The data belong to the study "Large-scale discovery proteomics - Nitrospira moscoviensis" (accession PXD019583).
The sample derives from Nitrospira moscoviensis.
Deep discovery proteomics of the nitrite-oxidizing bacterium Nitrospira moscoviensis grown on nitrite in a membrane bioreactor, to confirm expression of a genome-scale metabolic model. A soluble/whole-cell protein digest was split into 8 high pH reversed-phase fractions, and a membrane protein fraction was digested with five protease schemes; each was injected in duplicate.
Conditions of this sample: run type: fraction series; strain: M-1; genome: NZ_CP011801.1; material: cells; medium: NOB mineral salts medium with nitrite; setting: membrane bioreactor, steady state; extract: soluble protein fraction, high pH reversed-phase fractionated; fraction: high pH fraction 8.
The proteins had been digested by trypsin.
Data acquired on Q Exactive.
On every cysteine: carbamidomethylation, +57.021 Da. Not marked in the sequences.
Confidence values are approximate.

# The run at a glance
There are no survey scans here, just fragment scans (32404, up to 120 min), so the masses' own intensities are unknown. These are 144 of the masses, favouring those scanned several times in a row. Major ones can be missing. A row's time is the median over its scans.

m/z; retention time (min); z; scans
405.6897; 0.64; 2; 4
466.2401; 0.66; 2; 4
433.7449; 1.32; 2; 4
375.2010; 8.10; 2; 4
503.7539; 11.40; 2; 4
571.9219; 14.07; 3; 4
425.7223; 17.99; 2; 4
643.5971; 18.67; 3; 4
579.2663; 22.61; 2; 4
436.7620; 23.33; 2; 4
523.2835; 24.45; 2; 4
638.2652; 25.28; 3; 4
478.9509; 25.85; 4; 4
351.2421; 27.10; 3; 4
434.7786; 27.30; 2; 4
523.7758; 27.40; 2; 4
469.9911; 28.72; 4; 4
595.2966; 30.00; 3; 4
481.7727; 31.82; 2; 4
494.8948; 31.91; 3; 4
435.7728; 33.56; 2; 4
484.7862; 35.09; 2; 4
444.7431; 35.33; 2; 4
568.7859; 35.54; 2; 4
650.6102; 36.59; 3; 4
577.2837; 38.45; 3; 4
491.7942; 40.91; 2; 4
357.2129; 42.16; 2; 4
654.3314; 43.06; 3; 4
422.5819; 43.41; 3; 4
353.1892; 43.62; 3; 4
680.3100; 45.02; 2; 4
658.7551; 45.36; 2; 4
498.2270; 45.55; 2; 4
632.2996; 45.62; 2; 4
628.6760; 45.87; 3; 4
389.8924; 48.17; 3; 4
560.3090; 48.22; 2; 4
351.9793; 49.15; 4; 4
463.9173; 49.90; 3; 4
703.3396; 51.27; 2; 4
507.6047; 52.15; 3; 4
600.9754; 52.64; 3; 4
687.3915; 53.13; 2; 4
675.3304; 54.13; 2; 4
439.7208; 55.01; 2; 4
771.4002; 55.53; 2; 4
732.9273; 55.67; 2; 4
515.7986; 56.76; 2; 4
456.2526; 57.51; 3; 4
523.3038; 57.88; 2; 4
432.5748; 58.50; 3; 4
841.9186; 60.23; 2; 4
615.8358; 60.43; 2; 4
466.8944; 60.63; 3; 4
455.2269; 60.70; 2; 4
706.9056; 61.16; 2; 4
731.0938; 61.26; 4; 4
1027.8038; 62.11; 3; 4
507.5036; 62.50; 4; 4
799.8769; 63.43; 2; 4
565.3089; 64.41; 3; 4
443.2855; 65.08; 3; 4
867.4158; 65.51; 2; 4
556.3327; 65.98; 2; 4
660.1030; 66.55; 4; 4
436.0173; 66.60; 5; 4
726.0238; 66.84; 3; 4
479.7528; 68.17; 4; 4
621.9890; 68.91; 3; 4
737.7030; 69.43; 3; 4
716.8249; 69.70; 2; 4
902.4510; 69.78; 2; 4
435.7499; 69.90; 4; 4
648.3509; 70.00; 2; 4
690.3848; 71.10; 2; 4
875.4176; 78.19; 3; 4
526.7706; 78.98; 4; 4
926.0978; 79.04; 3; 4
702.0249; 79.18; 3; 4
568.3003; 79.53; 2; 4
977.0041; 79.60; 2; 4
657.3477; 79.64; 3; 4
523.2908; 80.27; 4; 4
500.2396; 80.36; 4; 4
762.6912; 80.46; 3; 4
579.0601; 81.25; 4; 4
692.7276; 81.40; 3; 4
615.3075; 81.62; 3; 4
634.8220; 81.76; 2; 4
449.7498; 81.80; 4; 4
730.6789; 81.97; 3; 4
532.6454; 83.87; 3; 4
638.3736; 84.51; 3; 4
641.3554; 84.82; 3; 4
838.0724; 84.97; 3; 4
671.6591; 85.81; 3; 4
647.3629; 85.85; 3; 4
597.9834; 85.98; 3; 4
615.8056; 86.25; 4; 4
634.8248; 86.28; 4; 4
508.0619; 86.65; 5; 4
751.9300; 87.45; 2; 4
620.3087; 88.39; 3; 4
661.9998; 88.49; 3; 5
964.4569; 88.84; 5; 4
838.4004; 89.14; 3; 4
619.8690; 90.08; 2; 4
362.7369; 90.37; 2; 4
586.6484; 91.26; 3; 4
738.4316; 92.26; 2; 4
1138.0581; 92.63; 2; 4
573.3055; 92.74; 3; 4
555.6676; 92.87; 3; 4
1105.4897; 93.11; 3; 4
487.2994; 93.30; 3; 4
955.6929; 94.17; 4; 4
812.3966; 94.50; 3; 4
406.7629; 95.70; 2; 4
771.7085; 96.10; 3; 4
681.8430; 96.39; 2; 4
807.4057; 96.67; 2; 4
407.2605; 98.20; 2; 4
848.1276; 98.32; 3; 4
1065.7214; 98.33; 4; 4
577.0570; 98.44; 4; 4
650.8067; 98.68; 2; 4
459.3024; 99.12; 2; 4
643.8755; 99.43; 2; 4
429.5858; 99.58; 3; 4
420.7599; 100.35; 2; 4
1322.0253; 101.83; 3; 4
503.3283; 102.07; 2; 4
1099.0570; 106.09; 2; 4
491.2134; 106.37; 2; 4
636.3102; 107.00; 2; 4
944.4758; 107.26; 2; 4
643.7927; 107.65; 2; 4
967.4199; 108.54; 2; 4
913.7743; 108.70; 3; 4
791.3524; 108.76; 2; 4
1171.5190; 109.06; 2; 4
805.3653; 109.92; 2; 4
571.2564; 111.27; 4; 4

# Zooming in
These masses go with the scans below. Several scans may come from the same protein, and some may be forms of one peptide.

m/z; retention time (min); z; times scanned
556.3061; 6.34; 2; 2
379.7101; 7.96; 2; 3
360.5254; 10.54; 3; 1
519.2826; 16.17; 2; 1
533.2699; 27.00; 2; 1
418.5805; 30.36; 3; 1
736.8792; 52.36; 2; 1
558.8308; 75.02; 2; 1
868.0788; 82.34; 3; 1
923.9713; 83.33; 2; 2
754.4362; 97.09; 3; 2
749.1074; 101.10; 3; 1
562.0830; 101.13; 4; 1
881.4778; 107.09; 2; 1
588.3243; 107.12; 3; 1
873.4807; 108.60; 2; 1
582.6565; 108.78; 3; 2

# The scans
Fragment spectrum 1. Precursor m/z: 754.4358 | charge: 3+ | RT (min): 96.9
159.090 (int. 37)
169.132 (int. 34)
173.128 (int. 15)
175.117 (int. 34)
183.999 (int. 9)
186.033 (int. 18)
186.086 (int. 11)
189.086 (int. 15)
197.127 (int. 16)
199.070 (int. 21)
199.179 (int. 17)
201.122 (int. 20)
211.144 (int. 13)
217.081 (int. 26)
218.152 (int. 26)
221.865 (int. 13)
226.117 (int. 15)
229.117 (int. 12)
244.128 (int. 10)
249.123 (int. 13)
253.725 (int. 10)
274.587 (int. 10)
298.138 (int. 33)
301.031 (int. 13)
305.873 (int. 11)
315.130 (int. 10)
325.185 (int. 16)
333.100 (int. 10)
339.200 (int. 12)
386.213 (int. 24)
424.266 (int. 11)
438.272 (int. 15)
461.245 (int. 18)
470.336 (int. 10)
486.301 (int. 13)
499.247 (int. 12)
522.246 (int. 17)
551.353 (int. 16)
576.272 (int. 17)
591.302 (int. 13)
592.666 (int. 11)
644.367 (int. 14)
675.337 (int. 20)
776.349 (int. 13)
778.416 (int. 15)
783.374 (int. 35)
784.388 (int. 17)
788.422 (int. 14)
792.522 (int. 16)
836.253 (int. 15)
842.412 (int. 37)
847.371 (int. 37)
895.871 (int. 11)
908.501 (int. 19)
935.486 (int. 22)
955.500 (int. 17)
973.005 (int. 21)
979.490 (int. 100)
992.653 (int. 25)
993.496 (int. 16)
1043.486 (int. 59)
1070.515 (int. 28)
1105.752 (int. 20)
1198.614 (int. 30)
Explained peaks: b3-H2O++ (169.132) | y1 (175.117) | b4-NH3++ (218.152) | int AEN (315.130) | int PLN (325.185) | y4 (386.213) | int LPLN (438.272) | y10++ (522.246) | int PLNLI (551.353) | y7 (776.349) | y8-CH4SO (783.374) | b7 (792.522) | y8 (847.371) | y10-CH4SO (979.490) | b9 (992.653) | y10 (1043.486) | b10 (1105.752)
Proposed sequence: LKLPLNLISILPVAENM(ox)PGGR
Probability correct: 90%
Source protein: Probable cytosol aminopeptidase (pepA, A0A0K2G6Y2)
Probable co-eluting peptide: IVGHQTNGWWFFLVDQASR (3+, m/z 754.38): y4 (461.245) | y5 (576.272) | y6 (675.337) | y7 (788.422) | y8 (935.486)

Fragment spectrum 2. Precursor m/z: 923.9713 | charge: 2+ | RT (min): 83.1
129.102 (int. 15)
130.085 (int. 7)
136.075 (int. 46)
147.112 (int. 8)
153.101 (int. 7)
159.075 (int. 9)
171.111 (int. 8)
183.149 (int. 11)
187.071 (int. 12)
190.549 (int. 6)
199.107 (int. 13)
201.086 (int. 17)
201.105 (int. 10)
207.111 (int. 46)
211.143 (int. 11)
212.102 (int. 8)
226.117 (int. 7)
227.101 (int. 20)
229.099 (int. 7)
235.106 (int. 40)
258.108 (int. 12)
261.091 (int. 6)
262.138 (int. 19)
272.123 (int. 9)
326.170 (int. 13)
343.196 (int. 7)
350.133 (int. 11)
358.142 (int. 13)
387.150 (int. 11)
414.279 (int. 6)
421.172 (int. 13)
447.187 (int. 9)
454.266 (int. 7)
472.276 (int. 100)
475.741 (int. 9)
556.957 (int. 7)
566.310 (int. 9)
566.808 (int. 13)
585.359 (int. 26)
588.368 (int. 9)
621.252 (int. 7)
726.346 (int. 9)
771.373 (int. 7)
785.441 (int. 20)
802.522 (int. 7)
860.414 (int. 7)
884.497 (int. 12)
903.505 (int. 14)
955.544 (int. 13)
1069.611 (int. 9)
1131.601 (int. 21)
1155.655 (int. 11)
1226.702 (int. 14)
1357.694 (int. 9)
Explained peaks: y1-H2O (129.102) | y1-NH3 (130.085) | immonium Y (136.075) | y1 (147.112) | int AS (159.075) | int AV (171.111) | int LP-CO (183.149) | int AD (187.071) | int AE (201.086) | a2 (207.111) | int LP (211.143) | b2 (235.106) | int ADA (258.108) | y2 (262.138) | int AEA (272.123) | int PLD (326.170) | int ASLA (343.196) | int YAD (350.133) | int ADAE (387.150) | b4 (421.172) | y4-H2O (454.266) | y4 (472.276) | y5 (585.359) | b6 (621.252) | y7 (785.441) | y8 (884.497) | y9 (955.544) | y11 (1155.655) | y12 (1226.702)
Proposed sequence: AYADAEASLAVAELPLDK
Probability correct: 99%
Source protein: Uncharacterized protein (NITMOv2_4591, A0A0K2GJ39)

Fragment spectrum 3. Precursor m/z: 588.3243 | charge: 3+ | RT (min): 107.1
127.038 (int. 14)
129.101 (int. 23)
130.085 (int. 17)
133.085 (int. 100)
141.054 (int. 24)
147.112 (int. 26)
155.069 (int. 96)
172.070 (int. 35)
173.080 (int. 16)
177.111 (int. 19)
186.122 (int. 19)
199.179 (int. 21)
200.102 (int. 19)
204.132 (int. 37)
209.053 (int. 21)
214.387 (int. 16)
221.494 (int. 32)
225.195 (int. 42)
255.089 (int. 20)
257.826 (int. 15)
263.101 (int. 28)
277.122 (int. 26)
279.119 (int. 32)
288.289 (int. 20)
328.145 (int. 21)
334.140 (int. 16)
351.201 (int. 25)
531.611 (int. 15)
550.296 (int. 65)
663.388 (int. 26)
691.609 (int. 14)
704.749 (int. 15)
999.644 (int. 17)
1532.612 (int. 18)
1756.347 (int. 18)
Explained peaks: y1-H2O (129.101) | y1-NH3 (130.085) | y1 (147.112) | b2 (172.070) | y2-H2O (186.122) | int GAA (200.102) | y2 (204.132) | y3 (351.201) | y6 (550.296)
Proposed sequence: GNVLDM(ox)AIGVIIGAAFGK as its M+1 isotope
Probability correct: 90%
Source protein: Large-conductance mechanosensitive channel (mscL, A0A0K2G702)

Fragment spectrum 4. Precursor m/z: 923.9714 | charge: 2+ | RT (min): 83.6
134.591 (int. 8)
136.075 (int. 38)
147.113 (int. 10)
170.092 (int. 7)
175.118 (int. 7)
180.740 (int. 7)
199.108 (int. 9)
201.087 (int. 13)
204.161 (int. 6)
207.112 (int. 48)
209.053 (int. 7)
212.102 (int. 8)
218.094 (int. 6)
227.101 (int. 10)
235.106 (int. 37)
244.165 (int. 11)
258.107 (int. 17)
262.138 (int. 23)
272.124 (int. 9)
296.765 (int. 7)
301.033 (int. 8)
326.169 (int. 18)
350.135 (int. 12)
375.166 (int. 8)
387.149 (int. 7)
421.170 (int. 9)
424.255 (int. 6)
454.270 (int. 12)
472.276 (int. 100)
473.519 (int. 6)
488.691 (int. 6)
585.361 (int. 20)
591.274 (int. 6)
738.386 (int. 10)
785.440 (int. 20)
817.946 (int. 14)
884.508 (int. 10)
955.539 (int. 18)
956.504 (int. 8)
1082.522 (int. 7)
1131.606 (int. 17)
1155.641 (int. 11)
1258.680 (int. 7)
The same precursor as scan 2 and at about the same time. The peaks in common include that scan's y1, y2, y4, y5, y7, y8, y9 and y11.
Explained peaks: immonium Y (136.075) | y1 (147.113) | int AE (201.087) | a2 (207.112) | b2 (235.106) | int ADA (258.107) | y2 (262.138) | int AEA (272.124) | int PLD (326.169) | int YAD (350.135) | int ADAE (387.149) | b4 (421.170) | y4-H2O (454.270) | y4 (472.276) | y5 (585.361) | y7 (785.440) | y8 (884.508) | y9 (955.539) | y11 (1155.641)
Proposed sequence: AYADAEASLAVAELPLDK
Probability correct: 99%
Source protein: Uncharacterized protein (NITMOv2_4591, A0A0K2GJ39)

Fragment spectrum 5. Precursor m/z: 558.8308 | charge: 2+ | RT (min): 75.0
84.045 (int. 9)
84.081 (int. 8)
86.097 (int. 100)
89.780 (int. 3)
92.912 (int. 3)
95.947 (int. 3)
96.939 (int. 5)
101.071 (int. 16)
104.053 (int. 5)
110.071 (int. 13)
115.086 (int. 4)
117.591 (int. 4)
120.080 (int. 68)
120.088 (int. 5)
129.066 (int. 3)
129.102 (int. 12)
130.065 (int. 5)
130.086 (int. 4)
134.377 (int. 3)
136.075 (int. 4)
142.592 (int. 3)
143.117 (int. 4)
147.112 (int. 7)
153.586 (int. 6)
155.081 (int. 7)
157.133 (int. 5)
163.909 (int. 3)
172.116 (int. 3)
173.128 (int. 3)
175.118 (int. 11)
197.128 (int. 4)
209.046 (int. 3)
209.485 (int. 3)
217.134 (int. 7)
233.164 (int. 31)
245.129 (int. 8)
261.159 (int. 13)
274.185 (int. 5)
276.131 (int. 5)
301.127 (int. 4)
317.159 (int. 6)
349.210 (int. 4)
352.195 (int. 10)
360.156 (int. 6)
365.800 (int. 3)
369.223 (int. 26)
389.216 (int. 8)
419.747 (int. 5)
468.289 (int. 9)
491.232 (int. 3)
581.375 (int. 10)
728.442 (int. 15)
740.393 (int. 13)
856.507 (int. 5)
Explained peaks: immonium Q-NH3 (84.045) | immonium L/I (86.097) | immonium Q (101.071) | immonium F (120.080) | y1 (175.118) | int VP (197.128) | a2 (233.164) | b2 (261.159) | int QF (276.131) | y3-NH3 (352.195) | y3 (369.223) | b3 (389.216) | y4 (468.289) | y5 (581.375) | y6 (728.442) | y7 (856.507)
Proposed sequence: FLQFLVPPR
Probability correct: 99%
Source protein: Putative quinol-cytochrome c reductase, iron sulfur subunit (NITMOv2_1279, A0A0K2GAT1)

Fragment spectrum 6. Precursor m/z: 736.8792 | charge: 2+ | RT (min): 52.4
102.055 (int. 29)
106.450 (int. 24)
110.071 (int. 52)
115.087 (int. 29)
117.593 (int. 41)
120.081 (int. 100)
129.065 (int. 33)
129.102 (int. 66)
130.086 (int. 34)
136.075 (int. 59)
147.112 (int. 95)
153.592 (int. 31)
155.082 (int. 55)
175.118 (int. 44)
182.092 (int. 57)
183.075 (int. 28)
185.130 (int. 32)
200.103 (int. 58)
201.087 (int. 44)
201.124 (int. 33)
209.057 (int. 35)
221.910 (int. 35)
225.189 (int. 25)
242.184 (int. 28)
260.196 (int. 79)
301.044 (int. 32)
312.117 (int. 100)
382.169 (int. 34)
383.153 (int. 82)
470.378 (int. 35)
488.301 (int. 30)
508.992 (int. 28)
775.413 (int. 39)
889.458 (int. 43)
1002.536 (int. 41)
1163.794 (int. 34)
Explained peaks: immonium E (102.055) | y1-H2O (129.102) | y1-NH3 (130.086) | y1 (147.112) | b2-H2O (182.092) | b2-NH3 (183.075) | b2 (200.103) | int AE (201.087) | y2-H2O (242.184) | y2 (260.196) | b3-NH3 (312.117) | b4-H2O (382.169) | b4-NH3 (383.153) | y4 (488.301) | y7 (775.413) | y8 (889.458) | y9 (1002.536)
Proposed sequence: QAEAALNSAELDLK
Probability correct: 99%
Source protein: Putative Efflux transporter, RND family, MFP subunit, Macrolide-specific efflux protein (macA, A0A0K2G941)

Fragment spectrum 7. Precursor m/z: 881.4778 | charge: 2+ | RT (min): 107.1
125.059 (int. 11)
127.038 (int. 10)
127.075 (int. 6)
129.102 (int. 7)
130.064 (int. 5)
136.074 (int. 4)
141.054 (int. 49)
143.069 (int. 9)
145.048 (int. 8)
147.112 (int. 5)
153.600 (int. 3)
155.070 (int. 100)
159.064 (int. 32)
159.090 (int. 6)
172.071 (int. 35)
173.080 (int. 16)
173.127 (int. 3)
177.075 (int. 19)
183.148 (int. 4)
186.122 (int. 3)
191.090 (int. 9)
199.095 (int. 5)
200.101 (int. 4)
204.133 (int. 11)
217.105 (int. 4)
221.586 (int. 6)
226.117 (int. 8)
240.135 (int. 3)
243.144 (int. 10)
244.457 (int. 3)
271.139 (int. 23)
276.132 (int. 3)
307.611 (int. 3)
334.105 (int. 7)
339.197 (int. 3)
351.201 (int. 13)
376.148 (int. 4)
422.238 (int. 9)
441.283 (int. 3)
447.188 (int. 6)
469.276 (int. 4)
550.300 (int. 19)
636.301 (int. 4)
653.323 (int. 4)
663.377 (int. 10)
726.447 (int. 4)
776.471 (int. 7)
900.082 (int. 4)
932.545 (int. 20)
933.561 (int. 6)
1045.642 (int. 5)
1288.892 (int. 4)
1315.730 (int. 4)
Explained peaks: y1-H2O (129.102) | y1 (147.112) | b2 (172.071) | y2-H2O (186.122) | int GAA (200.101) | y2 (204.133) | a3 (243.144) | b3 (271.139) | int AFG (276.132) | int DM(ox)A (334.105) | y3 (351.201) | y4 (422.238) | int LDM(ox)A (447.188) | y6 (550.300) | b7-CH4SO (653.323) | y7 (663.377) | y8 (776.471) | y10 (932.545) | y11 (1045.642)
Proposed sequence: GNVLDM(ox)AIGVIIGAAFGK
Probability correct: 99%
Source protein: Large-conductance mechanosensitive channel (mscL, A0A0K2G702)

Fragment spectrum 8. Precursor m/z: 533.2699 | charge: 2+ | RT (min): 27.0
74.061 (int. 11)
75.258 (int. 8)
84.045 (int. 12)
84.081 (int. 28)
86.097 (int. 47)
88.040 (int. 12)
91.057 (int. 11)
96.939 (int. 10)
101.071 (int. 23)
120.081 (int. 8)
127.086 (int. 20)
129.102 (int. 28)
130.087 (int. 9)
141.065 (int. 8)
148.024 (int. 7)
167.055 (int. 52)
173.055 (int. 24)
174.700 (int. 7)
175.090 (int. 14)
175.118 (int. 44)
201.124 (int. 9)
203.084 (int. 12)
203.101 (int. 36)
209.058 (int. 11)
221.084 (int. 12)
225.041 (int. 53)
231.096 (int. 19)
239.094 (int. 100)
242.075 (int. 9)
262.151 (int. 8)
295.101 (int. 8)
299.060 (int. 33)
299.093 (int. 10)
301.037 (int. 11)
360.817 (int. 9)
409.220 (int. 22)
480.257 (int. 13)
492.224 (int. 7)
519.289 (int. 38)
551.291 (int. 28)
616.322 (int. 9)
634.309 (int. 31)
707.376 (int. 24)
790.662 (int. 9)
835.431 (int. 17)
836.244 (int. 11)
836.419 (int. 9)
Explained peaks: a1 (74.061) | immonium E-H2O (84.045) | immonium Q (101.071) | immonium F (120.081) | y1 (175.118) | a2 (203.101) | b2 (231.096) | y2 (262.151) | y3 (409.220) | y4 (480.257) | y5 (551.291) | y7 (707.376) | y8 (835.431)
Proposed sequence: TEQGVAAFSR
Probability correct: 99%
Source protein: Putative quinol-cytochrome c reductase, iron sulfur subunit (NITMOv2_1279, A0A0K2GAT1)

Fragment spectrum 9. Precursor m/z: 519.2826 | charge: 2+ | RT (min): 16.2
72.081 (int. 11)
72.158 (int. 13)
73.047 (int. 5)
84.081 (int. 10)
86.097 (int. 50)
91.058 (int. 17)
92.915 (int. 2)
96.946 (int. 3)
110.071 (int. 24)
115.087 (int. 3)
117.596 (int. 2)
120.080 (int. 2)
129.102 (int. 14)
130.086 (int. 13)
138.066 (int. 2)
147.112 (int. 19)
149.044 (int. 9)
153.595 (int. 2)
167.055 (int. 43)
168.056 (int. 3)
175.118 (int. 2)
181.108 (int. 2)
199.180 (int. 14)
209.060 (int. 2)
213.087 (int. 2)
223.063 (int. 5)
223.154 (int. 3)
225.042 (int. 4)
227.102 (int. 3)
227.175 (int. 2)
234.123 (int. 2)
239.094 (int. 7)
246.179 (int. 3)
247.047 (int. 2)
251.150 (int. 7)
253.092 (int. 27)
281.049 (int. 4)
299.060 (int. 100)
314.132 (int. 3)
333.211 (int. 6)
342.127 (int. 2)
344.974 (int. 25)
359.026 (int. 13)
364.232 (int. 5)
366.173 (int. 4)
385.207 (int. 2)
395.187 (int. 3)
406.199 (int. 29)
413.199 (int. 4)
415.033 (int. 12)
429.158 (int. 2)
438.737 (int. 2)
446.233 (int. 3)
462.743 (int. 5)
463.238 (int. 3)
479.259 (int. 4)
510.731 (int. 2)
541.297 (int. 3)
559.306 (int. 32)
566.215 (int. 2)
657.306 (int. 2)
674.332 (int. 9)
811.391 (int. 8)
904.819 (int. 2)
Explained peaks: immonium V (72.081) | immonium K-NH3 (84.081) | immonium L/I (86.097) | immonium H (110.071) | y1-H2O (129.102) | y1-NH3 (130.086) | y1 (147.112) | a2 (199.180) | b2 (227.175) | y2 (246.179) | int PES (314.132) | y3 (333.211) | int DPE (342.127) | b3 (364.232) | int LHD (366.173) | y7++ (406.199) | int PESV (413.199) | int DPES (429.158) | b8++ (446.233) | y8++ (462.743) | b4 (479.259) | y5-H2O (541.297) | y5 (559.306) | y6-NH3 (657.306) | y6 (674.332) | y7 (811.391)
Proposed sequence: ILHDPESVK
Probability correct: 99%
Source protein: Uncharacterized protein (NITMOv2_4591, A0A0K2GJ39)

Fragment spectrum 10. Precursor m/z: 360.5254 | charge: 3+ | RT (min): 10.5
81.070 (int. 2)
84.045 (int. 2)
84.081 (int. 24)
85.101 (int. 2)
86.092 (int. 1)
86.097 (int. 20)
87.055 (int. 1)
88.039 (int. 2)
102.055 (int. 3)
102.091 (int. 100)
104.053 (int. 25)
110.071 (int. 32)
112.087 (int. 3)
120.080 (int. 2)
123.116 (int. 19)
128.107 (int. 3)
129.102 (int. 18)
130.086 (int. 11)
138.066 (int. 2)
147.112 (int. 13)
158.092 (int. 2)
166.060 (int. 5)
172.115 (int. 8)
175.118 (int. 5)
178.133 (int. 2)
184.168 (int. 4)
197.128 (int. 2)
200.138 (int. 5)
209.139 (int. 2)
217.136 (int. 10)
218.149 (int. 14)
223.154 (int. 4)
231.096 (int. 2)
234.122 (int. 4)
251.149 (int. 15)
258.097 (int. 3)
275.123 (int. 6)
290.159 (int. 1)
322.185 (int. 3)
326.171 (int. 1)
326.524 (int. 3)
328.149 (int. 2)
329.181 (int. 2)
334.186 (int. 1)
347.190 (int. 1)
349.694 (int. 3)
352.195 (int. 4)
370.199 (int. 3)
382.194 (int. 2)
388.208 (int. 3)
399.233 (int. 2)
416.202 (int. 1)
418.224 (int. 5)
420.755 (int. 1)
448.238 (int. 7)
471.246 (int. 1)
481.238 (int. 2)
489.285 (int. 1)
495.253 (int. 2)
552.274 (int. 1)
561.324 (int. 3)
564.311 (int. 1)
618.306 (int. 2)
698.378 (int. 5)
Explained peaks: immonium E-H2O (84.045) | immonium K-NH3 (84.081) | immonium L/I (86.097) | immonium E (102.055) | immonium M (104.053) | immonium H (110.071) | y1-H2O (129.102) | y1-NH3 (130.086) | y1 (147.112) | y2-H2O (200.138) | a2 (217.136) | y2 (218.149) | y3-H2O (329.181) | int HLT-H2O (334.186) | y3 (347.190) | y6++ (349.694) | int HLT (352.195) | int LHH (388.208) | y7++ (418.224) | y4 (448.238) | int HLTE (481.238) | y5 (561.324) | y6 (698.378)
Proposed sequence: MLHHLTEAK
Probability correct: 99%
Source protein: Uncharacterized protein (NITMOv2_4591, A0A0K2GJ39)

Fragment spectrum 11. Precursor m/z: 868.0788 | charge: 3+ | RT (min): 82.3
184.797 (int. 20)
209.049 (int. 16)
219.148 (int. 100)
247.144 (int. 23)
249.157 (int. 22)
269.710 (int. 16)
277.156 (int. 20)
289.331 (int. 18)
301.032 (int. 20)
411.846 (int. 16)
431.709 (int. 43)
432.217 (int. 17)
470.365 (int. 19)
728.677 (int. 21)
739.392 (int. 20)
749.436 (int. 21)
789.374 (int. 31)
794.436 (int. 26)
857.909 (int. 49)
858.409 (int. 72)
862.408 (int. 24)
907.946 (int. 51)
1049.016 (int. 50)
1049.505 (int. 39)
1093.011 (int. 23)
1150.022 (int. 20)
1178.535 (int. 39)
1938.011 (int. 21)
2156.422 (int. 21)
Explained peaks: a2 (219.148) | b2 (247.144) | y6++ (431.709) | y13++ (789.374) | y14++ (857.909) | y14++ iso1 (858.409) | y6 (862.408) | y17++ (1049.016) | b20++ (1150.022) | y20++ (1178.535)
Proposed sequence: FVGDSPWVHLDIASTDWSERER
Probability correct: 90%
Source protein: Probable cytosol aminopeptidase (pepA, A0A0K2G6Y2)

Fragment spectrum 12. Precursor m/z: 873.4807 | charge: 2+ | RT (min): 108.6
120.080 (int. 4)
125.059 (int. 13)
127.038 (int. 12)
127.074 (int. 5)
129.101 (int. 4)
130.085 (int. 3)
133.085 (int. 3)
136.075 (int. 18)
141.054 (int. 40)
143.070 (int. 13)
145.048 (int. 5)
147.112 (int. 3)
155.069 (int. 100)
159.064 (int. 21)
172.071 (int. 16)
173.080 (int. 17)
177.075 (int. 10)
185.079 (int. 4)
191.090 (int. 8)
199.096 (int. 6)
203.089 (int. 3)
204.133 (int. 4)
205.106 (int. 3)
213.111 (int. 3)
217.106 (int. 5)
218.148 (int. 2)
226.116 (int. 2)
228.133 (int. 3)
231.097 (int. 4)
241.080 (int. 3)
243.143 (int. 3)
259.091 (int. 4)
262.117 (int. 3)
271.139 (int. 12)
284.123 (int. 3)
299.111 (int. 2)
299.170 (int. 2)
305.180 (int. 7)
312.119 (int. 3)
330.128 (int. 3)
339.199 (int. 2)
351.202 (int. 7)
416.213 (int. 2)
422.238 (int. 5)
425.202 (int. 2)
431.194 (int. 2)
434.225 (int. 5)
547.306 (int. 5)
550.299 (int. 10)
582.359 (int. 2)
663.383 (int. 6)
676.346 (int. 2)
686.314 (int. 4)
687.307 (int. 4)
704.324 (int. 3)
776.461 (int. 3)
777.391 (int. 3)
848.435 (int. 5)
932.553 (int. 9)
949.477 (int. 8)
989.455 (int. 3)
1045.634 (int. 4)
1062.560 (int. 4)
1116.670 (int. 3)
Compared with scan 7, this peptide measures about 15.99 Da lighter. The peaks in common include scan 7's y2, y3, y4, y6, y7, y8, y10 and y11.
Explained peaks: immonium F (120.080) | y1-H2O (129.101) | y1-NH3 (130.085) | y1 (147.112) | b2 (172.071) | y2 (204.133) | a3 (243.143) | b3 (271.139) | y3 (351.202) | y4 (422.238) | y6 (550.299) | y7 (663.383) | y8 (776.461) | y10 (932.553) | y11 (1045.634) | y12 (1116.670)
Proposed sequence: GNVLDMAIGVIIGAAFGK
Probability correct: 99%
Source protein: Large-conductance mechanosensitive channel (mscL, A0A0K2G702)

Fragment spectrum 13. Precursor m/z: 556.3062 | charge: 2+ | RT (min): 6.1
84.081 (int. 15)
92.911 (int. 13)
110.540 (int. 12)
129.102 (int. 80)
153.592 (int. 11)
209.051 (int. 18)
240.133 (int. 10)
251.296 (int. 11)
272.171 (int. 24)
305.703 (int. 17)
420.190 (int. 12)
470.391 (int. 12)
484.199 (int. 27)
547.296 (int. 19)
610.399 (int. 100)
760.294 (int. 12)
Explained peaks: immonium K-NH3 (84.081) | y1-H2O (129.102) | b2-NH3 (240.133) | prec-H2O++ (547.296)
Proposed sequence: KQPPAGSPTTK
Probability correct: 60%
Source protein: Large-conductance mechanosensitive channel (mscL, A0A0K2G702), if the peptide is right

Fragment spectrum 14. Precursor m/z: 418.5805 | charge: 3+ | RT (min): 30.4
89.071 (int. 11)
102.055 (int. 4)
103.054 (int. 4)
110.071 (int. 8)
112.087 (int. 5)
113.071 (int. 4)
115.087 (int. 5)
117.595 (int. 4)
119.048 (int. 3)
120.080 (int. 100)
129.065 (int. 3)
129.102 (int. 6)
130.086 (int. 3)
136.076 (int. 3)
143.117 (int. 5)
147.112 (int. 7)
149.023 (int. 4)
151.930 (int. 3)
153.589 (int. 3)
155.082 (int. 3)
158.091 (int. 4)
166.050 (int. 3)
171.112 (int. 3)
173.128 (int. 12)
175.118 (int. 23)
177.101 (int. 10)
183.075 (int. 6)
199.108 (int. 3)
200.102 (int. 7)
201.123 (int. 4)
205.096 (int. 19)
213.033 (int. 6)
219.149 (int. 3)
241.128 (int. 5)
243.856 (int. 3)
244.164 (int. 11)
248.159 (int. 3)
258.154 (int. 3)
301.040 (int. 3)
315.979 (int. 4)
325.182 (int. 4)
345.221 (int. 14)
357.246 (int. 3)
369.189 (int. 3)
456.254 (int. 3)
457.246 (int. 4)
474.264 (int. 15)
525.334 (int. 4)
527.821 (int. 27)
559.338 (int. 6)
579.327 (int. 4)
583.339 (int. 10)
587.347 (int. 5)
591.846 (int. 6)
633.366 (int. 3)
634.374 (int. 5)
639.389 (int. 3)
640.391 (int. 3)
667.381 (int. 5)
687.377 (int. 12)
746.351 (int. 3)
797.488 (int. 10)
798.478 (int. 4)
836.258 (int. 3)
Explained peaks: immonium E (102.055) | immonium R-NH3 (112.087) | y1-NH3 (158.091) | y1 (175.118) | b2-NH3 (183.075) | b2 (200.102) | y3 (345.221) | y4-H2O (456.254) | b4 (457.246) | y4 (474.264) | y9++ (527.821) | y10-NH3++ (583.339) | y5 (587.347) | y10++ (591.846) | a6 (639.389) | b6 (667.381) | y7 (797.488)
Proposed sequence: AQTRPLIEGIR
Probability correct: 99%
Source protein: Probable cytosol aminopeptidase (pepA, A0A0K2G6Y2)

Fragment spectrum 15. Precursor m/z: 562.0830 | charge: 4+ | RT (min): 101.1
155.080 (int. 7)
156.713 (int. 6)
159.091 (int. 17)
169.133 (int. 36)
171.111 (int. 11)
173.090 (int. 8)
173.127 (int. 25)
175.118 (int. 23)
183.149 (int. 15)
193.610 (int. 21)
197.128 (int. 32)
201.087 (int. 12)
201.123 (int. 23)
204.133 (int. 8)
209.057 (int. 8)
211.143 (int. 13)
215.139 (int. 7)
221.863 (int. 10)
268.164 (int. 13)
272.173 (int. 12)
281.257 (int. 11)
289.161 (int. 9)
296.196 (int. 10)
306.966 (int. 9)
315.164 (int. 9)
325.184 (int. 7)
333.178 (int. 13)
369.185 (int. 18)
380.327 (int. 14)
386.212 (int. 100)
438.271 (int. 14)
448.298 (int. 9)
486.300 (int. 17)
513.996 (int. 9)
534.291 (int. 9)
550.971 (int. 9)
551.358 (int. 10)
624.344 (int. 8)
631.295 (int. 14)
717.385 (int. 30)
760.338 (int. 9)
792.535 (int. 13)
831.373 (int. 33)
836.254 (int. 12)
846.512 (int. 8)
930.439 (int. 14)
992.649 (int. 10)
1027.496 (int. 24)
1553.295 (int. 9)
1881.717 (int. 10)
Relative to scan 1, this peptide measures about 15.98 Da lighter. The peaks in common include that scan's b7, b9, y1 and y4. Moved by the same mass: scan 1's y8 to 831.373, y10 to 1027.496.
Explained peaks: int PG (155.080) | b3-H2O++ (169.133) | int VA (171.111) | int AE-CO (173.090) | int IS-CO (173.127) | y1 (175.118) | int LP-CO (183.149) | y4++ (193.610) | int PV (197.128) | int AE (201.087) | int IS (201.123) | int LP (211.143) | int PVA (268.164) | y3 (289.161) | int PLN (325.184) | y4-NH3 (369.185) | y4 (386.212) | int LPLN (438.271) | y6 (631.295) | y7 (760.338) | b7 (792.535) | y8 (831.373) | y9 (930.439) | b9 (992.649) | y10 (1027.496)
Proposed sequence: LKLPLNLISILPVAENMPGGR
Probability correct: 99%
Source protein: Probable cytosol aminopeptidase (pepA, A0A0K2G6Y2)

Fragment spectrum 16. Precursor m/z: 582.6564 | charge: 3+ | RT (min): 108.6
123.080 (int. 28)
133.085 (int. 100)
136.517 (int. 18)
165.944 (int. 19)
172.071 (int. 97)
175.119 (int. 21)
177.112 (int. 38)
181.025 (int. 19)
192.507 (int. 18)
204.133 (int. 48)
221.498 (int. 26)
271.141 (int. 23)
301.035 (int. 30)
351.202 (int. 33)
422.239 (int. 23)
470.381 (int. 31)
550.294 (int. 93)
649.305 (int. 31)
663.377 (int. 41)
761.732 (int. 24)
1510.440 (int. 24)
The same neutral mass as scan 12, in a different charge state and at about the same time. Shared peaks include that scan's b2, b3, y2, y3, y4, y6 and y7.
Explained peaks: b2 (172.071) | y2 (204.133) | b3 (271.141) | y3 (351.202) | y4 (422.239) | y6 (550.294) | y7 (663.377)
Proposed sequence: GNVLDMAIGVIIGAAFGK
Probability correct: 90%
Source protein: Large-conductance mechanosensitive channel (mscL, A0A0K2G702)

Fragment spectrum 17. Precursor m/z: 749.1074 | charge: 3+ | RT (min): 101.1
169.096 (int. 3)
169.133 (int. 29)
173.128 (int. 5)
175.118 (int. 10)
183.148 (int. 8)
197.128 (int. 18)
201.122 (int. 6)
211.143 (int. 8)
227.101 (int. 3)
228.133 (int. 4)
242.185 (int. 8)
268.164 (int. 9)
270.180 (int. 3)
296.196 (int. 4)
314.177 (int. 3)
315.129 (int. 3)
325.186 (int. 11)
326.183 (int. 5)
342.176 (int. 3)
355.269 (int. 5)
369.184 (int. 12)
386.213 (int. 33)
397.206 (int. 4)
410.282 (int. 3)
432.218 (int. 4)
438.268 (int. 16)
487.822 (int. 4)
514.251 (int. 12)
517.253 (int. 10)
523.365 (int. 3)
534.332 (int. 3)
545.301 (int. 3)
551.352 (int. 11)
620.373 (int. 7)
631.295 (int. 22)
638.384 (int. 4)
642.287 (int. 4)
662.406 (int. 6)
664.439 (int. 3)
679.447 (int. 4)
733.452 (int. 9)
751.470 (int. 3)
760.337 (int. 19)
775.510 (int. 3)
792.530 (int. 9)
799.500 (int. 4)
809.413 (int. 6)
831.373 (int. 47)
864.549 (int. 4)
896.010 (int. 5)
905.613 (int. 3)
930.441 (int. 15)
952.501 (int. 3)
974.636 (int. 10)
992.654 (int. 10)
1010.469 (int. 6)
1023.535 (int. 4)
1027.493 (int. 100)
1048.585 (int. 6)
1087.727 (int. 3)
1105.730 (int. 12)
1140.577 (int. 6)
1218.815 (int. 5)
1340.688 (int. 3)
The same neutral mass as scan 15, in a different charge state and at about the same time. Shared peaks include that scan's b9, y1, y4, y6, y7, y8, y9 and y10.
Explained peaks: b3-H2O++ (169.133) | int IS-CO (173.128) | y1 (175.118) | int LP-CO (183.148) | int PV (197.128) | int IS (201.122) | int LP (211.143) | int LN (228.133) | b2 (242.185) | int PVA (268.164) | int AEN (315.129) | int PLN (325.186) | b3 (355.269) | y4-NH3 (369.184) | y4 (386.213) | int PVAE (397.206) | int LPLN (438.268) | b9-H2O++ (487.822) | y10++ (514.251) | y5 (517.253) | int PLNLI (551.352) | y6 (631.295) | int PLNLIS (638.384) | int PVAENM (642.287) | b6 (679.447) | y7 (760.337) | b7-NH3 (775.510) | b7 (792.530) | b15-NH3++ (799.500) | y8 (831.373) | b8 (905.613) | y9 (930.441) | b9-H2O (974.636) | b9 (992.654) | y10-NH3 (1010.469) | y10 (1027.493) | b10-H2O (1087.727) | b10 (1105.730) | y11 (1140.577) | b11 (1218.815) | y13 (1340.688)
Proposed sequence: LKLPLNLISILPVAENMPGGR
Probability correct: 99%
Source protein: Probable cytosol aminopeptidase (pepA, A0A0K2G6Y2)

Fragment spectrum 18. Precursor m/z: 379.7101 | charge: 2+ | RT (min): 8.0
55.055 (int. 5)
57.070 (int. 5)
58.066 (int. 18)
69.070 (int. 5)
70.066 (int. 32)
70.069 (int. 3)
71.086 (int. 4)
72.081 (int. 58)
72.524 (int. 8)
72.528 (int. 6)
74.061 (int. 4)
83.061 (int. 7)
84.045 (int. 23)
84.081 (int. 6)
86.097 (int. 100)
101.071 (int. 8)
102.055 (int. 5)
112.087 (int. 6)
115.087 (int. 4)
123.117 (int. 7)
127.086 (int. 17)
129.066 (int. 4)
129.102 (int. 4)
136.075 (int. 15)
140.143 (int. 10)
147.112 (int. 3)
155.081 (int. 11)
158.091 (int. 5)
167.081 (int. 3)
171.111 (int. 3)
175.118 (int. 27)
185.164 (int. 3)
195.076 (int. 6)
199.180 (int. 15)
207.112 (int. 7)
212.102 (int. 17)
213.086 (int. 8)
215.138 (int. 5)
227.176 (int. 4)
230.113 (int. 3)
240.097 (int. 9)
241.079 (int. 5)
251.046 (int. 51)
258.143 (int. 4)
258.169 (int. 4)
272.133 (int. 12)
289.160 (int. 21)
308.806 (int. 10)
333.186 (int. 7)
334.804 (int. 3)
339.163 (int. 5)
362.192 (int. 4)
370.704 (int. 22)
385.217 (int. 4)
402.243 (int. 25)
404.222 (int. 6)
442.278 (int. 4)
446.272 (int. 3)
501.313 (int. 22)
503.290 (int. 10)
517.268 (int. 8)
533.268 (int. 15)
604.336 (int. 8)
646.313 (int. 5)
Explained peaks: immonium P (70.066) | immonium T (74.061) | immonium L/I (86.097) | immonium R-NH3 (112.087) | a2 (127.086) | b2 (155.081) | y1-NH3 (158.091) | y1 (175.118) | y3 (333.186) | prec-H2O++ (370.704) | y4 (446.272) | y5 (503.290) | y6 (604.336)
Proposed sequence: GPTGIGTR
Probability correct: 99%
Source protein: Probable cytosol aminopeptidase (pepA, A0A0K2G6Y2)

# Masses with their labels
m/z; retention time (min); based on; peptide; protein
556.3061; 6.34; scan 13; KQPPAGSPTTK (uncertain); mscL, if the peptide is right
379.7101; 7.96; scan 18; GPTGIGTR; pepA
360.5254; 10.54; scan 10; MLHHLTEAK; Uncharacterized protein (A0A0K2GJ39)
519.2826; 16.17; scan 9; ILHDPESVK; Uncharacterized protein (A0A0K2GJ39)
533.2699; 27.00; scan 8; TEQGVAAFSR; Putative quinol-cytochrome c reductase, iron sulfur subunit (A0A0K2GAT1)
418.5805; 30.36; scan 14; AQTRPLIEGIR; pepA
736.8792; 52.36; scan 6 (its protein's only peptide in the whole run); QAEAALNSAELDLK; macA (rests on one peptide)
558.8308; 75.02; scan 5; FLQFLVPPR; Putative quinol-cytochrome c reductase, iron sulfur subunit (A0A0K2GAT1)
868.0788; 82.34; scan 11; FVGDSPWVHLDIASTDWSERER; pepA
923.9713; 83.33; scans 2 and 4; AYADAEASLAVAELPLDK; Uncharacterized protein (A0A0K2GJ39)
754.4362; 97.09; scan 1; LKLPLNLISILPVAENM(ox)PGGR; pepA
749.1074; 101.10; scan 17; LKLPLNLISILPVAENMPGGR; pepA
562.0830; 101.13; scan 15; LKLPLNLISILPVAENMPGGR; pepA
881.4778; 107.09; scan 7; GNVLDM(ox)AIGVIIGAAFGK; mscL
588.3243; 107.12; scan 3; GNVLDM(ox)AIGVIIGAAFGK as its M+1 isotope; mscL
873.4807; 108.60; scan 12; GNVLDMAIGVIIGAAFGK; mscL
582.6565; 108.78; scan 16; GNVLDMAIGVIIGAAFGK; mscL

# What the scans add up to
- Scans 1, 11, 14, 15, 17 and 18: 4 peptides of Probable cytosol aminopeptidase (pepA, A0A0K2G6Y2). These scans cover residues 167-177, 310-330, 457-478 and 484-491 of its 502 residues.
- Scans 2, 4, 9 and 10: 3 peptides of Uncharacterized protein (NITMOv2_4591, A0A0K2GJ39). These scans cover residues 465-491 and 514-522 of its 566 residues.
- Scans 5 and 8: 2 peptides of Putative quinol-cytochrome c reductase, iron sulfur subunit (NITMOv2_1279, A0A0K2GAT1). These scans cover residues 34-42 and 78-87 of its 148 residues.